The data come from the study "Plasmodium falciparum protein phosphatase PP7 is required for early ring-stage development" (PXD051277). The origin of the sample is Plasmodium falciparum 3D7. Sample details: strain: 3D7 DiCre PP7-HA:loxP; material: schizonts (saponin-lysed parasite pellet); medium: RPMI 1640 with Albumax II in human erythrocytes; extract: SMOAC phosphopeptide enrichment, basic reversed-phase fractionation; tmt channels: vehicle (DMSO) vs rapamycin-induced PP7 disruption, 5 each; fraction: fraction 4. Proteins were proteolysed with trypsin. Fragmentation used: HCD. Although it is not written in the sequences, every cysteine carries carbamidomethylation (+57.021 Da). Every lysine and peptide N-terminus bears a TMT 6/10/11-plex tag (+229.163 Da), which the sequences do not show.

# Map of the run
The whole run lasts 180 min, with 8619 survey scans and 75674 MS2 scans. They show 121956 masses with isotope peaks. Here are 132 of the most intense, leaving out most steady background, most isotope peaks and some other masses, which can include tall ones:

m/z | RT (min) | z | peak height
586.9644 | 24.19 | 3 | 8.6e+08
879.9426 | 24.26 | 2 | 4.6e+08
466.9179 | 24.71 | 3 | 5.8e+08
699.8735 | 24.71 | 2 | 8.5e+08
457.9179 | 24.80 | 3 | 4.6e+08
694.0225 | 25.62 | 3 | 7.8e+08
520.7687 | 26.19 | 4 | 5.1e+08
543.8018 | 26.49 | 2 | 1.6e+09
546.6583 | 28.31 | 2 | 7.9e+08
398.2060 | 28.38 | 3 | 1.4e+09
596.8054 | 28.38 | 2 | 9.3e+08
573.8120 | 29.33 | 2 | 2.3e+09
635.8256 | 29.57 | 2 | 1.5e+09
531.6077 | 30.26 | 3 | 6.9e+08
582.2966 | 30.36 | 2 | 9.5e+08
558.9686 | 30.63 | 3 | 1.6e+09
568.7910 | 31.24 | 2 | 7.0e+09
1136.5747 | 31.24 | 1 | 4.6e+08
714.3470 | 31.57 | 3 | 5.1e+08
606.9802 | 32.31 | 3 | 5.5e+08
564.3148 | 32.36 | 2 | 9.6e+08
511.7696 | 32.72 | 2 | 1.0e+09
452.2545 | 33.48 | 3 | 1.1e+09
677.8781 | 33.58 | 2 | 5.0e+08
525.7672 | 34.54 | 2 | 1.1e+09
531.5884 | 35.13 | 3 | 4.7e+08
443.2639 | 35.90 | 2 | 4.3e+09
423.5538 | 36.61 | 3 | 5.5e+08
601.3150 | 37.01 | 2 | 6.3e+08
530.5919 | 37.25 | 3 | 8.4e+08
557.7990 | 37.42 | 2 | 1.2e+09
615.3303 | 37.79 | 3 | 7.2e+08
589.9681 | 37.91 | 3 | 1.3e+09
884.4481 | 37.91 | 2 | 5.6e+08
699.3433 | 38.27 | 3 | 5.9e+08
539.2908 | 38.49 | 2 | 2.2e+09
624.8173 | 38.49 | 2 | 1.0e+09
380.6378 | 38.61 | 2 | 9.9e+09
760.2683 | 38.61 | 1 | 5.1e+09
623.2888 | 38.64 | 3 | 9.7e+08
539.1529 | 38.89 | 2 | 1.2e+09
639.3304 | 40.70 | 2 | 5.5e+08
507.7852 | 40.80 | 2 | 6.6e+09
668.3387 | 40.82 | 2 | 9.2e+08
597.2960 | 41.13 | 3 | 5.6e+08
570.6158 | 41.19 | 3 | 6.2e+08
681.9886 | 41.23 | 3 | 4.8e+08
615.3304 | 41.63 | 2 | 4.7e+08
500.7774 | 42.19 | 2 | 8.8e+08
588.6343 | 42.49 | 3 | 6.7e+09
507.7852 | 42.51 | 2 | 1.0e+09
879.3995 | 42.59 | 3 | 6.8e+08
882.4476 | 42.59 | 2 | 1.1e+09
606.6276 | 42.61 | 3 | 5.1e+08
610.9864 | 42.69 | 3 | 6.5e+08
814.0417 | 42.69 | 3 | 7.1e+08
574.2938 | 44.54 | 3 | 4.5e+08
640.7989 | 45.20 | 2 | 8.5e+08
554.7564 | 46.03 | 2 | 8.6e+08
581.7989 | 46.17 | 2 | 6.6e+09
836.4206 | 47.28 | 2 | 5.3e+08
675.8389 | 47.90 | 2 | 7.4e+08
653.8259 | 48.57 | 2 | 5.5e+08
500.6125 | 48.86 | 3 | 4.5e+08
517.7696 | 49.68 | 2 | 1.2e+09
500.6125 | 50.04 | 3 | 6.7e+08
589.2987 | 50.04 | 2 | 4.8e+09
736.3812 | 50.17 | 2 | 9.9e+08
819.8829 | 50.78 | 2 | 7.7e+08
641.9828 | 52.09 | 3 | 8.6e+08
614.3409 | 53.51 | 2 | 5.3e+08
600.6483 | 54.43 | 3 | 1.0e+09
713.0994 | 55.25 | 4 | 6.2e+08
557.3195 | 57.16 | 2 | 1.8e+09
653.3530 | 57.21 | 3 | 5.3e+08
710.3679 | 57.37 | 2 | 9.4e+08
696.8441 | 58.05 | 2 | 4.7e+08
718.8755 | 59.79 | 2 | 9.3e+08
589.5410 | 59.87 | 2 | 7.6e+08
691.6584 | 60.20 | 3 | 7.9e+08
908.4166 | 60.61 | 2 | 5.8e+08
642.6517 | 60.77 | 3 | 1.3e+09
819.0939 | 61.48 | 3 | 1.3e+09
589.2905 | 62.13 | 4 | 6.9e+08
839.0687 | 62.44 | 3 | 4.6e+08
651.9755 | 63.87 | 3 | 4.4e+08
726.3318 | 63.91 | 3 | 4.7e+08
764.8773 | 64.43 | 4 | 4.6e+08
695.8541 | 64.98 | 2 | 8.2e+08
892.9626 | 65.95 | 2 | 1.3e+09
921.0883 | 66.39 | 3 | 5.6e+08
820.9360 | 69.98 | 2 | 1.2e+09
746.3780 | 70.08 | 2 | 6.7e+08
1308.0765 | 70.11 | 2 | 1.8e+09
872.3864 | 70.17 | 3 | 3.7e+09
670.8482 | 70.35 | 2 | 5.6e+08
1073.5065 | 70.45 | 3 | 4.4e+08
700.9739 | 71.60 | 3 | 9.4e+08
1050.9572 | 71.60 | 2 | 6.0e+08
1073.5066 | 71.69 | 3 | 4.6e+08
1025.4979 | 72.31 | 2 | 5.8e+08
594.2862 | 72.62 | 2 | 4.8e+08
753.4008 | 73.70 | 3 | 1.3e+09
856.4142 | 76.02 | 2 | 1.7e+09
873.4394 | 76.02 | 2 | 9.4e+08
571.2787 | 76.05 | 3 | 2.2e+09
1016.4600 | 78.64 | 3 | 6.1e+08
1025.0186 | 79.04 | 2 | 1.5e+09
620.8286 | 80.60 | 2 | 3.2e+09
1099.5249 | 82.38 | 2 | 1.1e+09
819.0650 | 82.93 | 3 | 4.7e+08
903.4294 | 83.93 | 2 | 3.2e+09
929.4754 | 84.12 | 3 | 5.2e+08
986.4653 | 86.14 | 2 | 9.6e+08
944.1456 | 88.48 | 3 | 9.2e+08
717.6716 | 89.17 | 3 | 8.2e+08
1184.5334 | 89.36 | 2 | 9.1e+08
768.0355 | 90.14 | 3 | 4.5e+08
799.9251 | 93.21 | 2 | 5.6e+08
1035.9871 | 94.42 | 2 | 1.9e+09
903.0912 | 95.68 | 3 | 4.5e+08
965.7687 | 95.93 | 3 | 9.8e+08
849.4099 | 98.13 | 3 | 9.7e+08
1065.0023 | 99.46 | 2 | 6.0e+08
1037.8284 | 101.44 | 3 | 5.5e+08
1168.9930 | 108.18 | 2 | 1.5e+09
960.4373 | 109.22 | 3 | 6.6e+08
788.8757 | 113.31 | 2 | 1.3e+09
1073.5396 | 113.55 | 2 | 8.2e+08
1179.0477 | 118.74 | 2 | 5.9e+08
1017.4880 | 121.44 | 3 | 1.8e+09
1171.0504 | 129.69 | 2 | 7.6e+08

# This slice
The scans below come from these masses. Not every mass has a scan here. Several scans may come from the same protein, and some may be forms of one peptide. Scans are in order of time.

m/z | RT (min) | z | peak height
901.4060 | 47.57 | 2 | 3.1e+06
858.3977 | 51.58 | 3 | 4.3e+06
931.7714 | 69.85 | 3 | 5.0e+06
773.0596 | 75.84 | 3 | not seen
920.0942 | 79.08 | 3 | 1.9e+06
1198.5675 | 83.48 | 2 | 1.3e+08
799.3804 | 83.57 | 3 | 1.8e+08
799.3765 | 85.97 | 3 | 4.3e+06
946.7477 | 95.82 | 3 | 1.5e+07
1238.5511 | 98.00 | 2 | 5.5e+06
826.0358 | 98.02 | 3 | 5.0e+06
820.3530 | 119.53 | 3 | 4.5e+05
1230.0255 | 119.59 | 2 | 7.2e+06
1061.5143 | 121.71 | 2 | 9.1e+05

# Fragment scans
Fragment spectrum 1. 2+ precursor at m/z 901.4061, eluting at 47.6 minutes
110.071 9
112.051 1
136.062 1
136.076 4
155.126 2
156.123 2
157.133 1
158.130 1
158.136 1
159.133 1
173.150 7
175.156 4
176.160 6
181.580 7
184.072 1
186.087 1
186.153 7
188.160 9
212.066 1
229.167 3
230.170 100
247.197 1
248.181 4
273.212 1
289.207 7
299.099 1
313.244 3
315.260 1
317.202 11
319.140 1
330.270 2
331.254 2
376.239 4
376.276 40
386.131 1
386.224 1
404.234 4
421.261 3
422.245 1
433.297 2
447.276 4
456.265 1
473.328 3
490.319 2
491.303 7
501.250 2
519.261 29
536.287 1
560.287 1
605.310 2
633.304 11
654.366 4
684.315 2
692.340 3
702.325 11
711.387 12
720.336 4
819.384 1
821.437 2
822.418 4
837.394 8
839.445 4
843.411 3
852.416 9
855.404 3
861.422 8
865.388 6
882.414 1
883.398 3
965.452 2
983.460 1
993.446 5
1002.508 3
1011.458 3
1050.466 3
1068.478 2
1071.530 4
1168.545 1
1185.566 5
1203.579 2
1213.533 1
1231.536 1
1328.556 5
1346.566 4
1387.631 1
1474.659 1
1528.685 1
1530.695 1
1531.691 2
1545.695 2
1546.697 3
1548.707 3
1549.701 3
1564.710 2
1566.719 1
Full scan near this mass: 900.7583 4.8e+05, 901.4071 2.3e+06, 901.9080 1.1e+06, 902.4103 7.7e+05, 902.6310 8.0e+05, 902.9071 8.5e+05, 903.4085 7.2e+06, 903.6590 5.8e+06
Ranking:
  SSDNS[Phospho]YQGYDK (firm)
Protein: Uncharacterized protein (PF3D7_0704300, A0A143ZVW7)
Assignments: 230.17 cleaved tag, 376.28 y1+, 519.26 b3+, 711.39 y4+, 633.30 b4+, 702.33 b5-H3PO4+, 317.20 b1+, 852.42 prec-H3PO4++, 491.30 y2+, 289.21 a1+, 865.39 b6-H3PO4+, 1328.56 b10-H3PO4+, 993.45 b7-H3PO4+, 1185.57 y8-H3PO4+, 822.42 y5-NH3+, 376.24 a2+, 839.45 y5+, 404.23 b2+, 136.08 imm. Y, 654.37 y3+, 1071.53 y7-H3PO4+, 1002.51 y6+, 1050.47 b8-H3PO4+, 501.25 b3-H2O+, 605.31 a4+, 821.44 y5-H2O+, 1213.53 b9-H3PO4+, 1387.63 y10-H3PO4+, 186.09 int QG, 386.22 b2-H2O+

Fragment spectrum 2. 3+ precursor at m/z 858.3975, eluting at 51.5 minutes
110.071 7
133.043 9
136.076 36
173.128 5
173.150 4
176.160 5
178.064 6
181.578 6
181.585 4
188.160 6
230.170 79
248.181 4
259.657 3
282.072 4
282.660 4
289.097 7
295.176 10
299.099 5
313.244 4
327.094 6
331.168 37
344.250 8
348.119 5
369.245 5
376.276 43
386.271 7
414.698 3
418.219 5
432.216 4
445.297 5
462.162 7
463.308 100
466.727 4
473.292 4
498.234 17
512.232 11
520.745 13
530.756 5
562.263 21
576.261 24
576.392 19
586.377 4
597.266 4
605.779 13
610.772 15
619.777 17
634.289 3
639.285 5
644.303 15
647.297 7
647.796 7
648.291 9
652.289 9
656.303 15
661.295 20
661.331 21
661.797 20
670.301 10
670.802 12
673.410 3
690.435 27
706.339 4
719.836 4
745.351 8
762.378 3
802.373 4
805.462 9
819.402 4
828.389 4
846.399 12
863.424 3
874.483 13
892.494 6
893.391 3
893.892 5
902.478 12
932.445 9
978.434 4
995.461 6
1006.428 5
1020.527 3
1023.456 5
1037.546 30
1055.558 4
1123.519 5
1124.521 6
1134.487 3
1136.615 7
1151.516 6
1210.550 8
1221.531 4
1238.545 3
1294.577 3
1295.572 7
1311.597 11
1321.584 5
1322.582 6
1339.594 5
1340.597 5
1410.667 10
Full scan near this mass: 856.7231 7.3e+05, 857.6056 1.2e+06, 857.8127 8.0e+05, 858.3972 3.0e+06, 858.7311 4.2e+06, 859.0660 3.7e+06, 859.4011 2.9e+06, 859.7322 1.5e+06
Ranking:
  RCDTTCQSTVYS[Phospho]DNISK (firm)
Protein: CLU central domain-containing protein (PF3D7_0908500, C0H527)
Assignments: 463.31 y2+, 230.17 cleaved tag, 376.28 y1+, 331.17 b3++, 136.08 imm. Y, 1037.55 y7-H3PO4+, 690.44 y4+, 576.26 b7++, 661.33 b3+, 661.80 b9-H2O++ isotope, 661.30 b9-H2O++, 576.39 y3+, 619.78 b8++, 644.30 b3-NH3+, 610.77 b8-H2O++, 874.48 y6-H3PO4+, 846.40 b5-NH3+, 670.80 b9++ isotope, 512.23 b6++, 1311.60 a9+, 670.30 b9++, 133.04 imm. C(cam), 805.46 y5+, 745.35 b4-NH3+, 1210.55 a8+, 1136.62 y8-H3PO4+, 386.27 b1+, 289.10 int CQ, 995.46 a6+, 1322.58 b9-H2O+ isotope, 1124.52 a7+ isotope, 1151.52 b7+, 1006.43 b6-NH3+, 1123.52 a7+, 1023.46 b6+, 1340.60 b9+ isotope, 445.30 y2-H2O+, 1339.59 b9+, 1321.58 b9-H2O+, 893.89 b13-H3PO4++ isotope, 432.22 b5++, 1221.53 b8-NH3+, 719.84 b10++, 863.42 b5+, 673.41 y4-NH3+, 762.38 b4+, 1238.55 b8+, 1134.49 b7-NH3+, 893.39 b13-H3PO4++

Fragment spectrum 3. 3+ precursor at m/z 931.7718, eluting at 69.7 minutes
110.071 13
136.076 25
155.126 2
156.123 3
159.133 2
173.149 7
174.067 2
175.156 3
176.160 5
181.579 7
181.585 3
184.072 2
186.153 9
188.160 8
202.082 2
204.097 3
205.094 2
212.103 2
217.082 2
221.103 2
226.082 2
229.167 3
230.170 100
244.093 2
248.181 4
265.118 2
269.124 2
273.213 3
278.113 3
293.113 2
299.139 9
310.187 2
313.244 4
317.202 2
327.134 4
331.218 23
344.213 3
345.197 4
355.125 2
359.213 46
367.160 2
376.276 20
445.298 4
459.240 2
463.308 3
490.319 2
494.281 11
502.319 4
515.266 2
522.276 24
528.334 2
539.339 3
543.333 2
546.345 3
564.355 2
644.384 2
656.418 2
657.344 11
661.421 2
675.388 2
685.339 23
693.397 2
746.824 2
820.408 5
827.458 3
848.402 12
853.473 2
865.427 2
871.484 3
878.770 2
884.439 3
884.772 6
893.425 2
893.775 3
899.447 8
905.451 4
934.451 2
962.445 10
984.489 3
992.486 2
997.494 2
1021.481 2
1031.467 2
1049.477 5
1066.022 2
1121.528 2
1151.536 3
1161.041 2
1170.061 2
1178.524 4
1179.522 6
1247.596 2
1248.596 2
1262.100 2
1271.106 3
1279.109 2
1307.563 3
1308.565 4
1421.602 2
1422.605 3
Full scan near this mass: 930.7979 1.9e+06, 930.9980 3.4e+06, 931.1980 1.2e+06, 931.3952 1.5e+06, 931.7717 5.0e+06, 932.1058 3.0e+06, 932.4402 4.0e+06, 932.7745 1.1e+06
Ranking:
  EYYYNSEENAT[Phospho]TLGRETSK (tentative)
  EYYYNSEENATT[Phospho]LGRETSK (tentative)
These differ only in where the modification sits.
Protein: Vacuolar protein sorting-associated protein 52, putative (PF3D7_1323800, A0A5K1K8G8)
Assignments (first sequence): 230.17 cleaved tag, 359.21 b1+, 136.08 imm. Y, 522.28 b2+, 685.34 b3+, 331.22 a1+, 376.28 y1+, 848.40 b4+, 494.28 a2+, 657.34 a3+, 962.45 b5+, 299.14 int YY-CO, 1179.52 b7+ isotope, 1049.48 b6+, 820.41 a4+, 1178.52 b7+, 327.13 int YY, 445.30 y2-H2O+, 1308.57 b8+ isotope, 1307.56 b8+, 278.11 int YN, 463.31 y2+, 1422.61 b9+ isotope, 546.35 y3-H2O+, 934.45 a5+, 1421.60 b9+, 226.08 int EN-H2O, 1031.47 b6-H2O+, 244.09 int EN, 217.08 int SE, 202.08 int NS, 564.36 y3+, 1021.48 a6+, 184.07 int NS-H2O, 693.40 y4+, 675.39 y4-H2O+

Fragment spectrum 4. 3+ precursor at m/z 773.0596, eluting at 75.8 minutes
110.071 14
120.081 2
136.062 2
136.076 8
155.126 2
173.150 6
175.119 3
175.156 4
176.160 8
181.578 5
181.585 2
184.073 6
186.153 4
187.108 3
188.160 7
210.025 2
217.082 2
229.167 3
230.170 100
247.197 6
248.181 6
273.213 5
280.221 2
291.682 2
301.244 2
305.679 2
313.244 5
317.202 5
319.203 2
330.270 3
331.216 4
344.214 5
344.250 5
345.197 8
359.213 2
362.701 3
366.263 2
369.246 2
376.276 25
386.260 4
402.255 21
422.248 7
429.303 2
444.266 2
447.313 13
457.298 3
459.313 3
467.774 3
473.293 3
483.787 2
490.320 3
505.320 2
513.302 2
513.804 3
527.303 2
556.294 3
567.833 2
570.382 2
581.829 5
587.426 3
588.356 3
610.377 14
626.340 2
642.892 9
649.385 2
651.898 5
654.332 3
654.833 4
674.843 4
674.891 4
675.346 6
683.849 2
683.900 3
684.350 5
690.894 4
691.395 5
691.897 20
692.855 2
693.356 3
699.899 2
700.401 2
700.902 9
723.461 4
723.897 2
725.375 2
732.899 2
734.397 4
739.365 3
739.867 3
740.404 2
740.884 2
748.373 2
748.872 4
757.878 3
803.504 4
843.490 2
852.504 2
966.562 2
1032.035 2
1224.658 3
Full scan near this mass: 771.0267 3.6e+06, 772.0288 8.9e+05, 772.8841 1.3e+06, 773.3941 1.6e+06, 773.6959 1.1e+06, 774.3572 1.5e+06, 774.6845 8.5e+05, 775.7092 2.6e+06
Ranking:
  KTDYSS[Phospho]EDEIYAK as its M+1 isotope (good)
  KTDYS[Phospho]SEDEIYAK as its M+1 isotope (speculative)
These differ only in where the modification sits.
Protein: Uncharacterized protein (PF3D7_0704300, A0A143ZVW7)
Assignments (first sequence): 230.17 cleaved tag, 376.28 y1+, 402.26 b3++, 610.38 y3+, 447.31 y2+, 136.08 imm. Y, 684.35 b8-H3PO4++ isotope, 803.50 b3+, 748.87 b9-H3PO4++ isotope, 723.46 y4+, 587.43 b1+, 683.85 b8-H3PO4++, 966.56 b4+, 429.30 y2-H2O+, 852.50 y5+, 626.34 b7-H3PO4++, 748.37 b9-H3PO4++, 527.30 b5++, 483.79 b4++

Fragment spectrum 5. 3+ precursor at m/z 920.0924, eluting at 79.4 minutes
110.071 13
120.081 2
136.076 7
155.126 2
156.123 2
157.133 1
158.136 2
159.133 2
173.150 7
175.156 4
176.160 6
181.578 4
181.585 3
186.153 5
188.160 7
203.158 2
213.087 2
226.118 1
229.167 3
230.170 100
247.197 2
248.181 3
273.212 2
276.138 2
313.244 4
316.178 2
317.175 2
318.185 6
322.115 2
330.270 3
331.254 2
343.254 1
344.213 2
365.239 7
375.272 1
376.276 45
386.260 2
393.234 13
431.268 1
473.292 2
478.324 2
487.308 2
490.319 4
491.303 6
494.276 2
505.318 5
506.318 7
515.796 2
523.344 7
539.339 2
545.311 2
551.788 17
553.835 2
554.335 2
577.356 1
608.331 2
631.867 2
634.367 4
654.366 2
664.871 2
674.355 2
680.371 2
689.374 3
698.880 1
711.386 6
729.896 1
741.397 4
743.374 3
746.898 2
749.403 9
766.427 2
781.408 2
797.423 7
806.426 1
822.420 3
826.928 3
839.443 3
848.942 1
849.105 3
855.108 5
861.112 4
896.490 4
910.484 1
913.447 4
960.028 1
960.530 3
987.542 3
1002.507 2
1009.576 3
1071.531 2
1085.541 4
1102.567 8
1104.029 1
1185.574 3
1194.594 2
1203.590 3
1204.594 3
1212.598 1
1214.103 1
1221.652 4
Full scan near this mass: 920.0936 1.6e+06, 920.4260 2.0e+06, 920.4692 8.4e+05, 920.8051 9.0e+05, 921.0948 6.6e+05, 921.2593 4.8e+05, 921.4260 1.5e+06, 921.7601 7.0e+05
Compared with scan 1, this peptide measures about 956.46 Da heavier. The peaks in common include scan 1's y1+, y2+, y3+, y4+, y5+ and y6+.
Ranking:
  YIQDKSS[Phospho]DNS[Phospho]YQGYDK (fair)
  YIQDKS[Phospho]SDNS[Phospho]YQGYDK (speculative)
These differ only in where the modification sits.
Protein: Uncharacterized protein (PF3D7_0704300, A0A143ZVW7)
Assignments (first sequence): 230.17 cleaved tag, 376.28 y1+, 393.23 b1+, 749.40 b4+, 506.32 b2+, 365.24 a1+, 136.08 imm. Y, 491.30 y2+, 711.39 y4+, 689.37 b8-H3PO4++, 1185.57 y8-H3PO4+, 839.44 y5+, 822.42 y5-NH3+, 654.37 y3+, 1002.51 y6+, 473.29 y2-H2O+, 1071.53 y7-H3PO4+, 631.87 b7-H3PO4++, 554.34 b5++ isotope, 478.32 a2+, 553.84 b5++

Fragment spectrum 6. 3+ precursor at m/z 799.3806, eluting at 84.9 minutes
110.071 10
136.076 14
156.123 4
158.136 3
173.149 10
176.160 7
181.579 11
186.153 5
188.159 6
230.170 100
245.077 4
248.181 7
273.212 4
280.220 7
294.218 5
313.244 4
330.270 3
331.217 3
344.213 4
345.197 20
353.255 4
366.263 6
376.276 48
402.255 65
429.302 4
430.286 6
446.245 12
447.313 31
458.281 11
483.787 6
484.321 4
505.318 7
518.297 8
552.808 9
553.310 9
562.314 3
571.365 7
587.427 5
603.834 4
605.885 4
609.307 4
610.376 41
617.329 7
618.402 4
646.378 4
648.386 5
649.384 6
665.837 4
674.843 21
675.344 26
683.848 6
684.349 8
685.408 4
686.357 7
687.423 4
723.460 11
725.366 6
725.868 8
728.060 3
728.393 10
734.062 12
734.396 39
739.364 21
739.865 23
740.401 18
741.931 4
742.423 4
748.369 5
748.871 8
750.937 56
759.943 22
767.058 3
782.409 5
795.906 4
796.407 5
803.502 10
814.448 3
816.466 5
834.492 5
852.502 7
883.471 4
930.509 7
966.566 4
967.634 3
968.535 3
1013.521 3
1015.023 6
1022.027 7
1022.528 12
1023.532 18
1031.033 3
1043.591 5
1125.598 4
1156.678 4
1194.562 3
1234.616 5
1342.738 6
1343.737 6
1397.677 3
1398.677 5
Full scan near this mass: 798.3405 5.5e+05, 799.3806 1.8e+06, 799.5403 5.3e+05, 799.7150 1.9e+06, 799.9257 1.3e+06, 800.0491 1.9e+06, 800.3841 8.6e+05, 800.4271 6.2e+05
Ranking:
  KTDYS[Phospho]S[Phospho]EDEIYAK (firm)
Protein: Uncharacterized protein (PF3D7_0704300, A0A143ZVW7)
Assignments: 230.17 cleaved tag, 402.26 b3++, 376.28 y1+, 610.38 y3+, 447.31 y2+, 136.08 imm. Y, 723.46 y4+, 803.50 b3+, 518.30 b5-H3PO4++, 852.50 y5+, 430.29 y2-NH3+, 483.79 b4++, 587.43 b1+, 294.22 b1++, 834.49 y5-H2O+, 429.30 y2-H2O+, 966.57 b4+

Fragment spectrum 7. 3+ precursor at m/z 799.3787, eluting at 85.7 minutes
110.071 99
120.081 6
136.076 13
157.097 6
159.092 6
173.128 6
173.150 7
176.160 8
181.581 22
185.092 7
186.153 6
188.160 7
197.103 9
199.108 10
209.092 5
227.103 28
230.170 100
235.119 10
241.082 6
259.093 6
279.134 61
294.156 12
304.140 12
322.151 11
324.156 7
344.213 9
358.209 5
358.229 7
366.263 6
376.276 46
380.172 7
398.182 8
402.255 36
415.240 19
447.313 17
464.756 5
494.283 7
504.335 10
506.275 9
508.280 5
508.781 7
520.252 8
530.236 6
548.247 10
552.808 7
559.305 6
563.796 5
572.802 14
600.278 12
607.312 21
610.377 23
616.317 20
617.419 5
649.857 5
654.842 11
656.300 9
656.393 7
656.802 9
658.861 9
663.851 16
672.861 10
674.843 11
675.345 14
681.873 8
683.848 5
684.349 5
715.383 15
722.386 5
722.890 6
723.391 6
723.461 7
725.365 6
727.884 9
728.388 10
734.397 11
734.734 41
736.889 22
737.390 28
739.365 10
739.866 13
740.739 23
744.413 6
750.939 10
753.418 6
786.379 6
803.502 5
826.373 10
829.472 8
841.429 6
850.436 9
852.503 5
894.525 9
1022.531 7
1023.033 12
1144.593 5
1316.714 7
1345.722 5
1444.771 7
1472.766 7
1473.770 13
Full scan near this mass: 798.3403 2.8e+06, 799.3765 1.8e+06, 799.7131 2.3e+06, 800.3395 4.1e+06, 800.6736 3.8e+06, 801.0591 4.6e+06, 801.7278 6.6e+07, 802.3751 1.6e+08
Ranking:
  KTDY[Phospho]SS[Phospho]EDEIYAK (speculative)
  KTDY[Phospho]S[Phospho]SEDEIYAK (speculative)
  KTDYS[Phospho]S[Phospho]EDEIYAK (speculative)
These differ only in where the modification sits.
Protein: Uncharacterized protein (PF3D7_0704300, A0A143ZVW7)
Assignments (first sequence): 230.17 cleaved tag, 376.28 y1+, 402.26 b3++, 610.38 y3+, 447.31 y2+, 136.08 imm. Y, 723.46 y4+, 803.50 b3+, 852.50 y5+

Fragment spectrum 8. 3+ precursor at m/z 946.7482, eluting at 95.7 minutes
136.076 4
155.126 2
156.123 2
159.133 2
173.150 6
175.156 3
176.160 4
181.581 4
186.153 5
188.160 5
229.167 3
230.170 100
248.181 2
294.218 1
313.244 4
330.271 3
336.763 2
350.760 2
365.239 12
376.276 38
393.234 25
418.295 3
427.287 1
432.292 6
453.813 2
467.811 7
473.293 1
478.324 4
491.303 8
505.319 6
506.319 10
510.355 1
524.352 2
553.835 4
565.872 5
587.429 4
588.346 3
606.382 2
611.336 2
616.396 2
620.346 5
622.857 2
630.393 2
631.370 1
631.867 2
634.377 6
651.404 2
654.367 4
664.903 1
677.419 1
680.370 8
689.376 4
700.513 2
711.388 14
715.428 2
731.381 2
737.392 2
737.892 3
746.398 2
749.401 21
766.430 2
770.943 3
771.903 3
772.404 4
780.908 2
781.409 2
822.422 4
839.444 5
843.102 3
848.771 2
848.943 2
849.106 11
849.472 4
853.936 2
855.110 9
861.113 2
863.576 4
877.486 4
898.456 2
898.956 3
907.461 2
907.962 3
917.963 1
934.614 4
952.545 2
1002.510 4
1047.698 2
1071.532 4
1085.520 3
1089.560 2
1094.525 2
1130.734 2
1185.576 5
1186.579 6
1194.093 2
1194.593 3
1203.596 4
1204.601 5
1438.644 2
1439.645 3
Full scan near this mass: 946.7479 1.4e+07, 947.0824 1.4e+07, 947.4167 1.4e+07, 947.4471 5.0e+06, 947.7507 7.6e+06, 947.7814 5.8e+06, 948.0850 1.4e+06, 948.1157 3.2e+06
Ranking: unknown

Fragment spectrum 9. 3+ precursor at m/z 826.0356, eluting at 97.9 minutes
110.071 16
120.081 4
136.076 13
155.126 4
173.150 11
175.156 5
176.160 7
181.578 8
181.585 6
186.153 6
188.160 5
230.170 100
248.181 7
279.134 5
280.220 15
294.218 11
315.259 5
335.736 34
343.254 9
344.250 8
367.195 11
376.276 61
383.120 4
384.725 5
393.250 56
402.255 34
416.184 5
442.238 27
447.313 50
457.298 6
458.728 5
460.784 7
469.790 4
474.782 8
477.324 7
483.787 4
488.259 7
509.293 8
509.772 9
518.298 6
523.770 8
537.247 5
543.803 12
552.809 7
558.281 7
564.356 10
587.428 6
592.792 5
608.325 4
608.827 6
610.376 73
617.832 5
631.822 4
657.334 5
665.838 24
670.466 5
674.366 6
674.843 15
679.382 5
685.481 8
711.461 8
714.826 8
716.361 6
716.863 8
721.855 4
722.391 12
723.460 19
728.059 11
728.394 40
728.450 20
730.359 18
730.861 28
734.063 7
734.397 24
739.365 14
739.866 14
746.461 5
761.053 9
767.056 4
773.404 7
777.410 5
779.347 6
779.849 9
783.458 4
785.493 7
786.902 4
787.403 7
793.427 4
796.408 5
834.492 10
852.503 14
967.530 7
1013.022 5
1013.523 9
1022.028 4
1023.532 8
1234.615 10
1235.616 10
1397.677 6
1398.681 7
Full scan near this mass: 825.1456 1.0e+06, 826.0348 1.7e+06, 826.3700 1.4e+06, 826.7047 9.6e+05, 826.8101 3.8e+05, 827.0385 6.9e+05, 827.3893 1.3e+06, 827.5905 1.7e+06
Against scan 6, the neutral mass is about 79.97 Da heavier. Shared peaks include scan 6's b1+, b1++, y1+, y2+, y3+, y4+ and y5+. Shifted by that mass, divided by the ion's charge: scan 6's b3++ to 442.24, b4++ to 523.77.
Ranking:
  KT[Phospho]DYS[Phospho]S[Phospho]EDEIYAK (firm)
Protein: Uncharacterized protein (PF3D7_0704300, A0A143ZVW7)
Assignments: 230.17 cleaved tag, 610.38 y3+, 376.28 y1+, 393.25 b3-H3PO4++, 447.31 y2+, 335.74 b2-H3PO4++, 442.24 b3++, 723.46 y4+, 852.50 y5+, 136.08 imm. Y, 294.22 b1++, 834.49 y5-H2O+, 523.77 b4++, 474.78 b4-H3PO4++, 785.49 b3-H3PO4+, 967.53 y6+, 558.28 b5-H3PO4++, 587.43 b1+, 670.47 b2-H3PO4+, 384.73 b2++

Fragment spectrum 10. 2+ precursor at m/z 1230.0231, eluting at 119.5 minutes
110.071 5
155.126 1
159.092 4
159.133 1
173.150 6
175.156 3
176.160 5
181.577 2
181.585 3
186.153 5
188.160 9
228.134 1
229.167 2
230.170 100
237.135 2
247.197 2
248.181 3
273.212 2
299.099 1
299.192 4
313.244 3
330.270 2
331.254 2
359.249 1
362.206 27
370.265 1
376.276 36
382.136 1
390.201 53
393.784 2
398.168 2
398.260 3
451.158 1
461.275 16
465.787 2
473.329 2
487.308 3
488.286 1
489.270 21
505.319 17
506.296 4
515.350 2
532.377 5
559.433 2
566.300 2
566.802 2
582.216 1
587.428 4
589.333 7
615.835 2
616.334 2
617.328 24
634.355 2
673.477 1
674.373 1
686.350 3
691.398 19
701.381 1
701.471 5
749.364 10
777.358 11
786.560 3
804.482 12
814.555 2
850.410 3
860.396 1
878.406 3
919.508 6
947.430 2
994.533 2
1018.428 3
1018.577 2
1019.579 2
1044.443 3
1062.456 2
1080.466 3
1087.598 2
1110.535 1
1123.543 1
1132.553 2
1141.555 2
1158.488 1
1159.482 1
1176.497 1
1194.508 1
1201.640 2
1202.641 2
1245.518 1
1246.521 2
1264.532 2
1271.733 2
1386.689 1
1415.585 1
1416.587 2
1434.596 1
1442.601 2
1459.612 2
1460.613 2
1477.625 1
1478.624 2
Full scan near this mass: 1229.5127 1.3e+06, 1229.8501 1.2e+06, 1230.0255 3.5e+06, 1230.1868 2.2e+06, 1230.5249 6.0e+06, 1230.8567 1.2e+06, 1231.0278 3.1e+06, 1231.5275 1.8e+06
Ranking:
  CVQCTS[Phospho]DNS[Phospho]VDIWEK (good)
Protein: CLU central domain-containing protein (PF3D7_0908500, C0H527)
Assignments: 230.17 cleaved tag, 390.20 b1+, 376.28 y1+, 362.21 a1+, 617.33 b3+, 489.27 b2+, 691.40 y3+, 505.32 y2+, 461.28 a2+, 804.48 y4+, 777.36 b4+, 749.36 a4+, 589.33 a3+, 919.51 y5+, 159.09 imm. W, 878.41 b5+, 487.31 y2-H2O+, 850.41 a5+, 1202.64 y8-H3PO4+ isotope, 947.43 b6-H3PO4+, 1062.46 b7-H3PO4+, 1201.64 y8-H3PO4+, 1087.60 y7-H3PO4+, 1019.58 y6+ isotope, 1018.58 y6+, 228.13 int VQ, 860.40 b5-H2O+, 674.37 y3-NH3+, 359.25 y1-NH3+, 1176.50 b8-H3PO4+

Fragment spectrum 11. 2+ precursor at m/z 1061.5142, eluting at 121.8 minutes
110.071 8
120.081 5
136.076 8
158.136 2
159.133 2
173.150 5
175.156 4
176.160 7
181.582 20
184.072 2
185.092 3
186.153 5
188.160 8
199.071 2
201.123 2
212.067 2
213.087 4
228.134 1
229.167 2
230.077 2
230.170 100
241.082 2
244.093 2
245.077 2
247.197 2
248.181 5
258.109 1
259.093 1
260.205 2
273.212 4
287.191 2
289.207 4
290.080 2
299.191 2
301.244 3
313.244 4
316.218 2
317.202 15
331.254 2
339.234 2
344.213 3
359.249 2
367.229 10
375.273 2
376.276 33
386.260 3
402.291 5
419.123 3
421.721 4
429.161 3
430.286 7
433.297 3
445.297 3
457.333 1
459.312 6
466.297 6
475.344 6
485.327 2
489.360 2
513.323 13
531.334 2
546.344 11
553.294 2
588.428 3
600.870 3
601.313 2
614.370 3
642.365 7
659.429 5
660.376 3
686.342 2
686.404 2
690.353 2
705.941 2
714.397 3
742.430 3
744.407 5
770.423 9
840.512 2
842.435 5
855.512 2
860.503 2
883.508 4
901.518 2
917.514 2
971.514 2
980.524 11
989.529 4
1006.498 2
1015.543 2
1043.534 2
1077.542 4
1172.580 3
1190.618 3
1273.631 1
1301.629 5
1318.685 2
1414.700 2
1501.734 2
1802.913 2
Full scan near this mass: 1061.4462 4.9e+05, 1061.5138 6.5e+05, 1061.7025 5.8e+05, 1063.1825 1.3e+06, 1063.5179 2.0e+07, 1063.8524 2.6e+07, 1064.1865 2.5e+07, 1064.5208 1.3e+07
Ranking:
  SLT[Phospho]EQLCEEISM[Oxidation]K (good)
  SLTEQLCEEIS[Phospho]M[Oxidation]K (speculative)
These differ only in where the modification sits.
Protein: Uncharacterized protein (PF3D7_1336000, Q8IDX1)
Assignments (first sequence): 230.17 cleaved tag, 376.28 y1+, 317.20 b1+, 513.32 b3-H3PO4+, 546.34 y3-CH4SO+, 770.42 b5-H3PO4+, 642.37 b4-H3PO4+, 430.29 b2+, 459.31 y2-CH4SO+, 659.43 y4-CH4SO+, 1301.63 b9-H3PO4+, 402.29 a2+, 289.21 a1+, 883.51 b6-H3PO4+, 1077.54 y7-CH4SO+, 1172.58 b8-H3PO4+, 419.12 int CEE, 917.51 y6-CH4SO+, 1043.53 b7-H3PO4+, 1414.70 b10-H3PO4+, 1318.69 y9-CH4SO+, 1501.73 b11-H3PO4+, 359.25 y1-NH3+

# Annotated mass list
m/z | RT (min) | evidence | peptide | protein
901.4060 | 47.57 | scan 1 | SSDNS[Phospho]YQGYDK | Uncharacterized protein (A0A143ZVW7)
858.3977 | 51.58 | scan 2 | RCDTTCQSTVYS[Phospho]DNISK | CLU central domain-containing protein (C0H527)
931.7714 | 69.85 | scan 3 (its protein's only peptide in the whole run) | EYYYNSEENAT[Phospho]TLGRETSK (site uncertain) | Vacuolar protein sorting-associated protein 52, putative (A0A5K1K8G8) (rests on one peptide)
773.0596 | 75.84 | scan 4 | KTDYSS[Phospho]EDEIYAK as its M+1 isotope (site uncertain) | Uncharacterized protein (A0A143ZVW7)
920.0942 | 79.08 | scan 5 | YIQDKSS[Phospho]DNS[Phospho]YQGYDK (site uncertain) | Uncharacterized protein (A0A143ZVW7)
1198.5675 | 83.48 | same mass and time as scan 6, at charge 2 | KTDYS[Phospho]S[Phospho]EDEIYAK | Uncharacterized protein (A0A143ZVW7)
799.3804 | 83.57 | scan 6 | KTDYS[Phospho]S[Phospho]EDEIYAK | Uncharacterized protein (A0A143ZVW7)
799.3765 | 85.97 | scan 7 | KTDY[Phospho]SS[Phospho]EDEIYAK (site uncertain) | Uncharacterized protein (A0A143ZVW7)
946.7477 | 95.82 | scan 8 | not assigned | -
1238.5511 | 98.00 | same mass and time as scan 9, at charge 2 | KT[Phospho]DYS[Phospho]S[Phospho]EDEIYAK | Uncharacterized protein (A0A143ZVW7)
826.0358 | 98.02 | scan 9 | KT[Phospho]DYS[Phospho]S[Phospho]EDEIYAK | Uncharacterized protein (A0A143ZVW7)
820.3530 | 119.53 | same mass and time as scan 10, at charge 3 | CVQCTS[Phospho]DNS[Phospho]VDIWEK | CLU central domain-containing protein (C0H527)
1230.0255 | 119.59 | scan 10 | CVQCTS[Phospho]DNS[Phospho]VDIWEK | CLU central domain-containing protein (C0H527)
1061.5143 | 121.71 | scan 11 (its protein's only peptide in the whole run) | SLT[Phospho]EQLCEEISM[Oxidation]K (site uncertain) | Uncharacterized protein (Q8IDX1) (rests on one peptide)

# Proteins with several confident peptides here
- Scans 1, 4, 5, 6, 7 and 9: 3 peptides of Uncharacterized protein (PF3D7_0704300, A0A143ZVW7). These scans cover residues 208-236 of its 1852 residues.
- Scans 2 and 10: 2 peptides of CLU central domain-containing protein (PF3D7_0908500, C0H527). These scans cover residues 1223-1239 and 1246-1260 of its 1993 residues.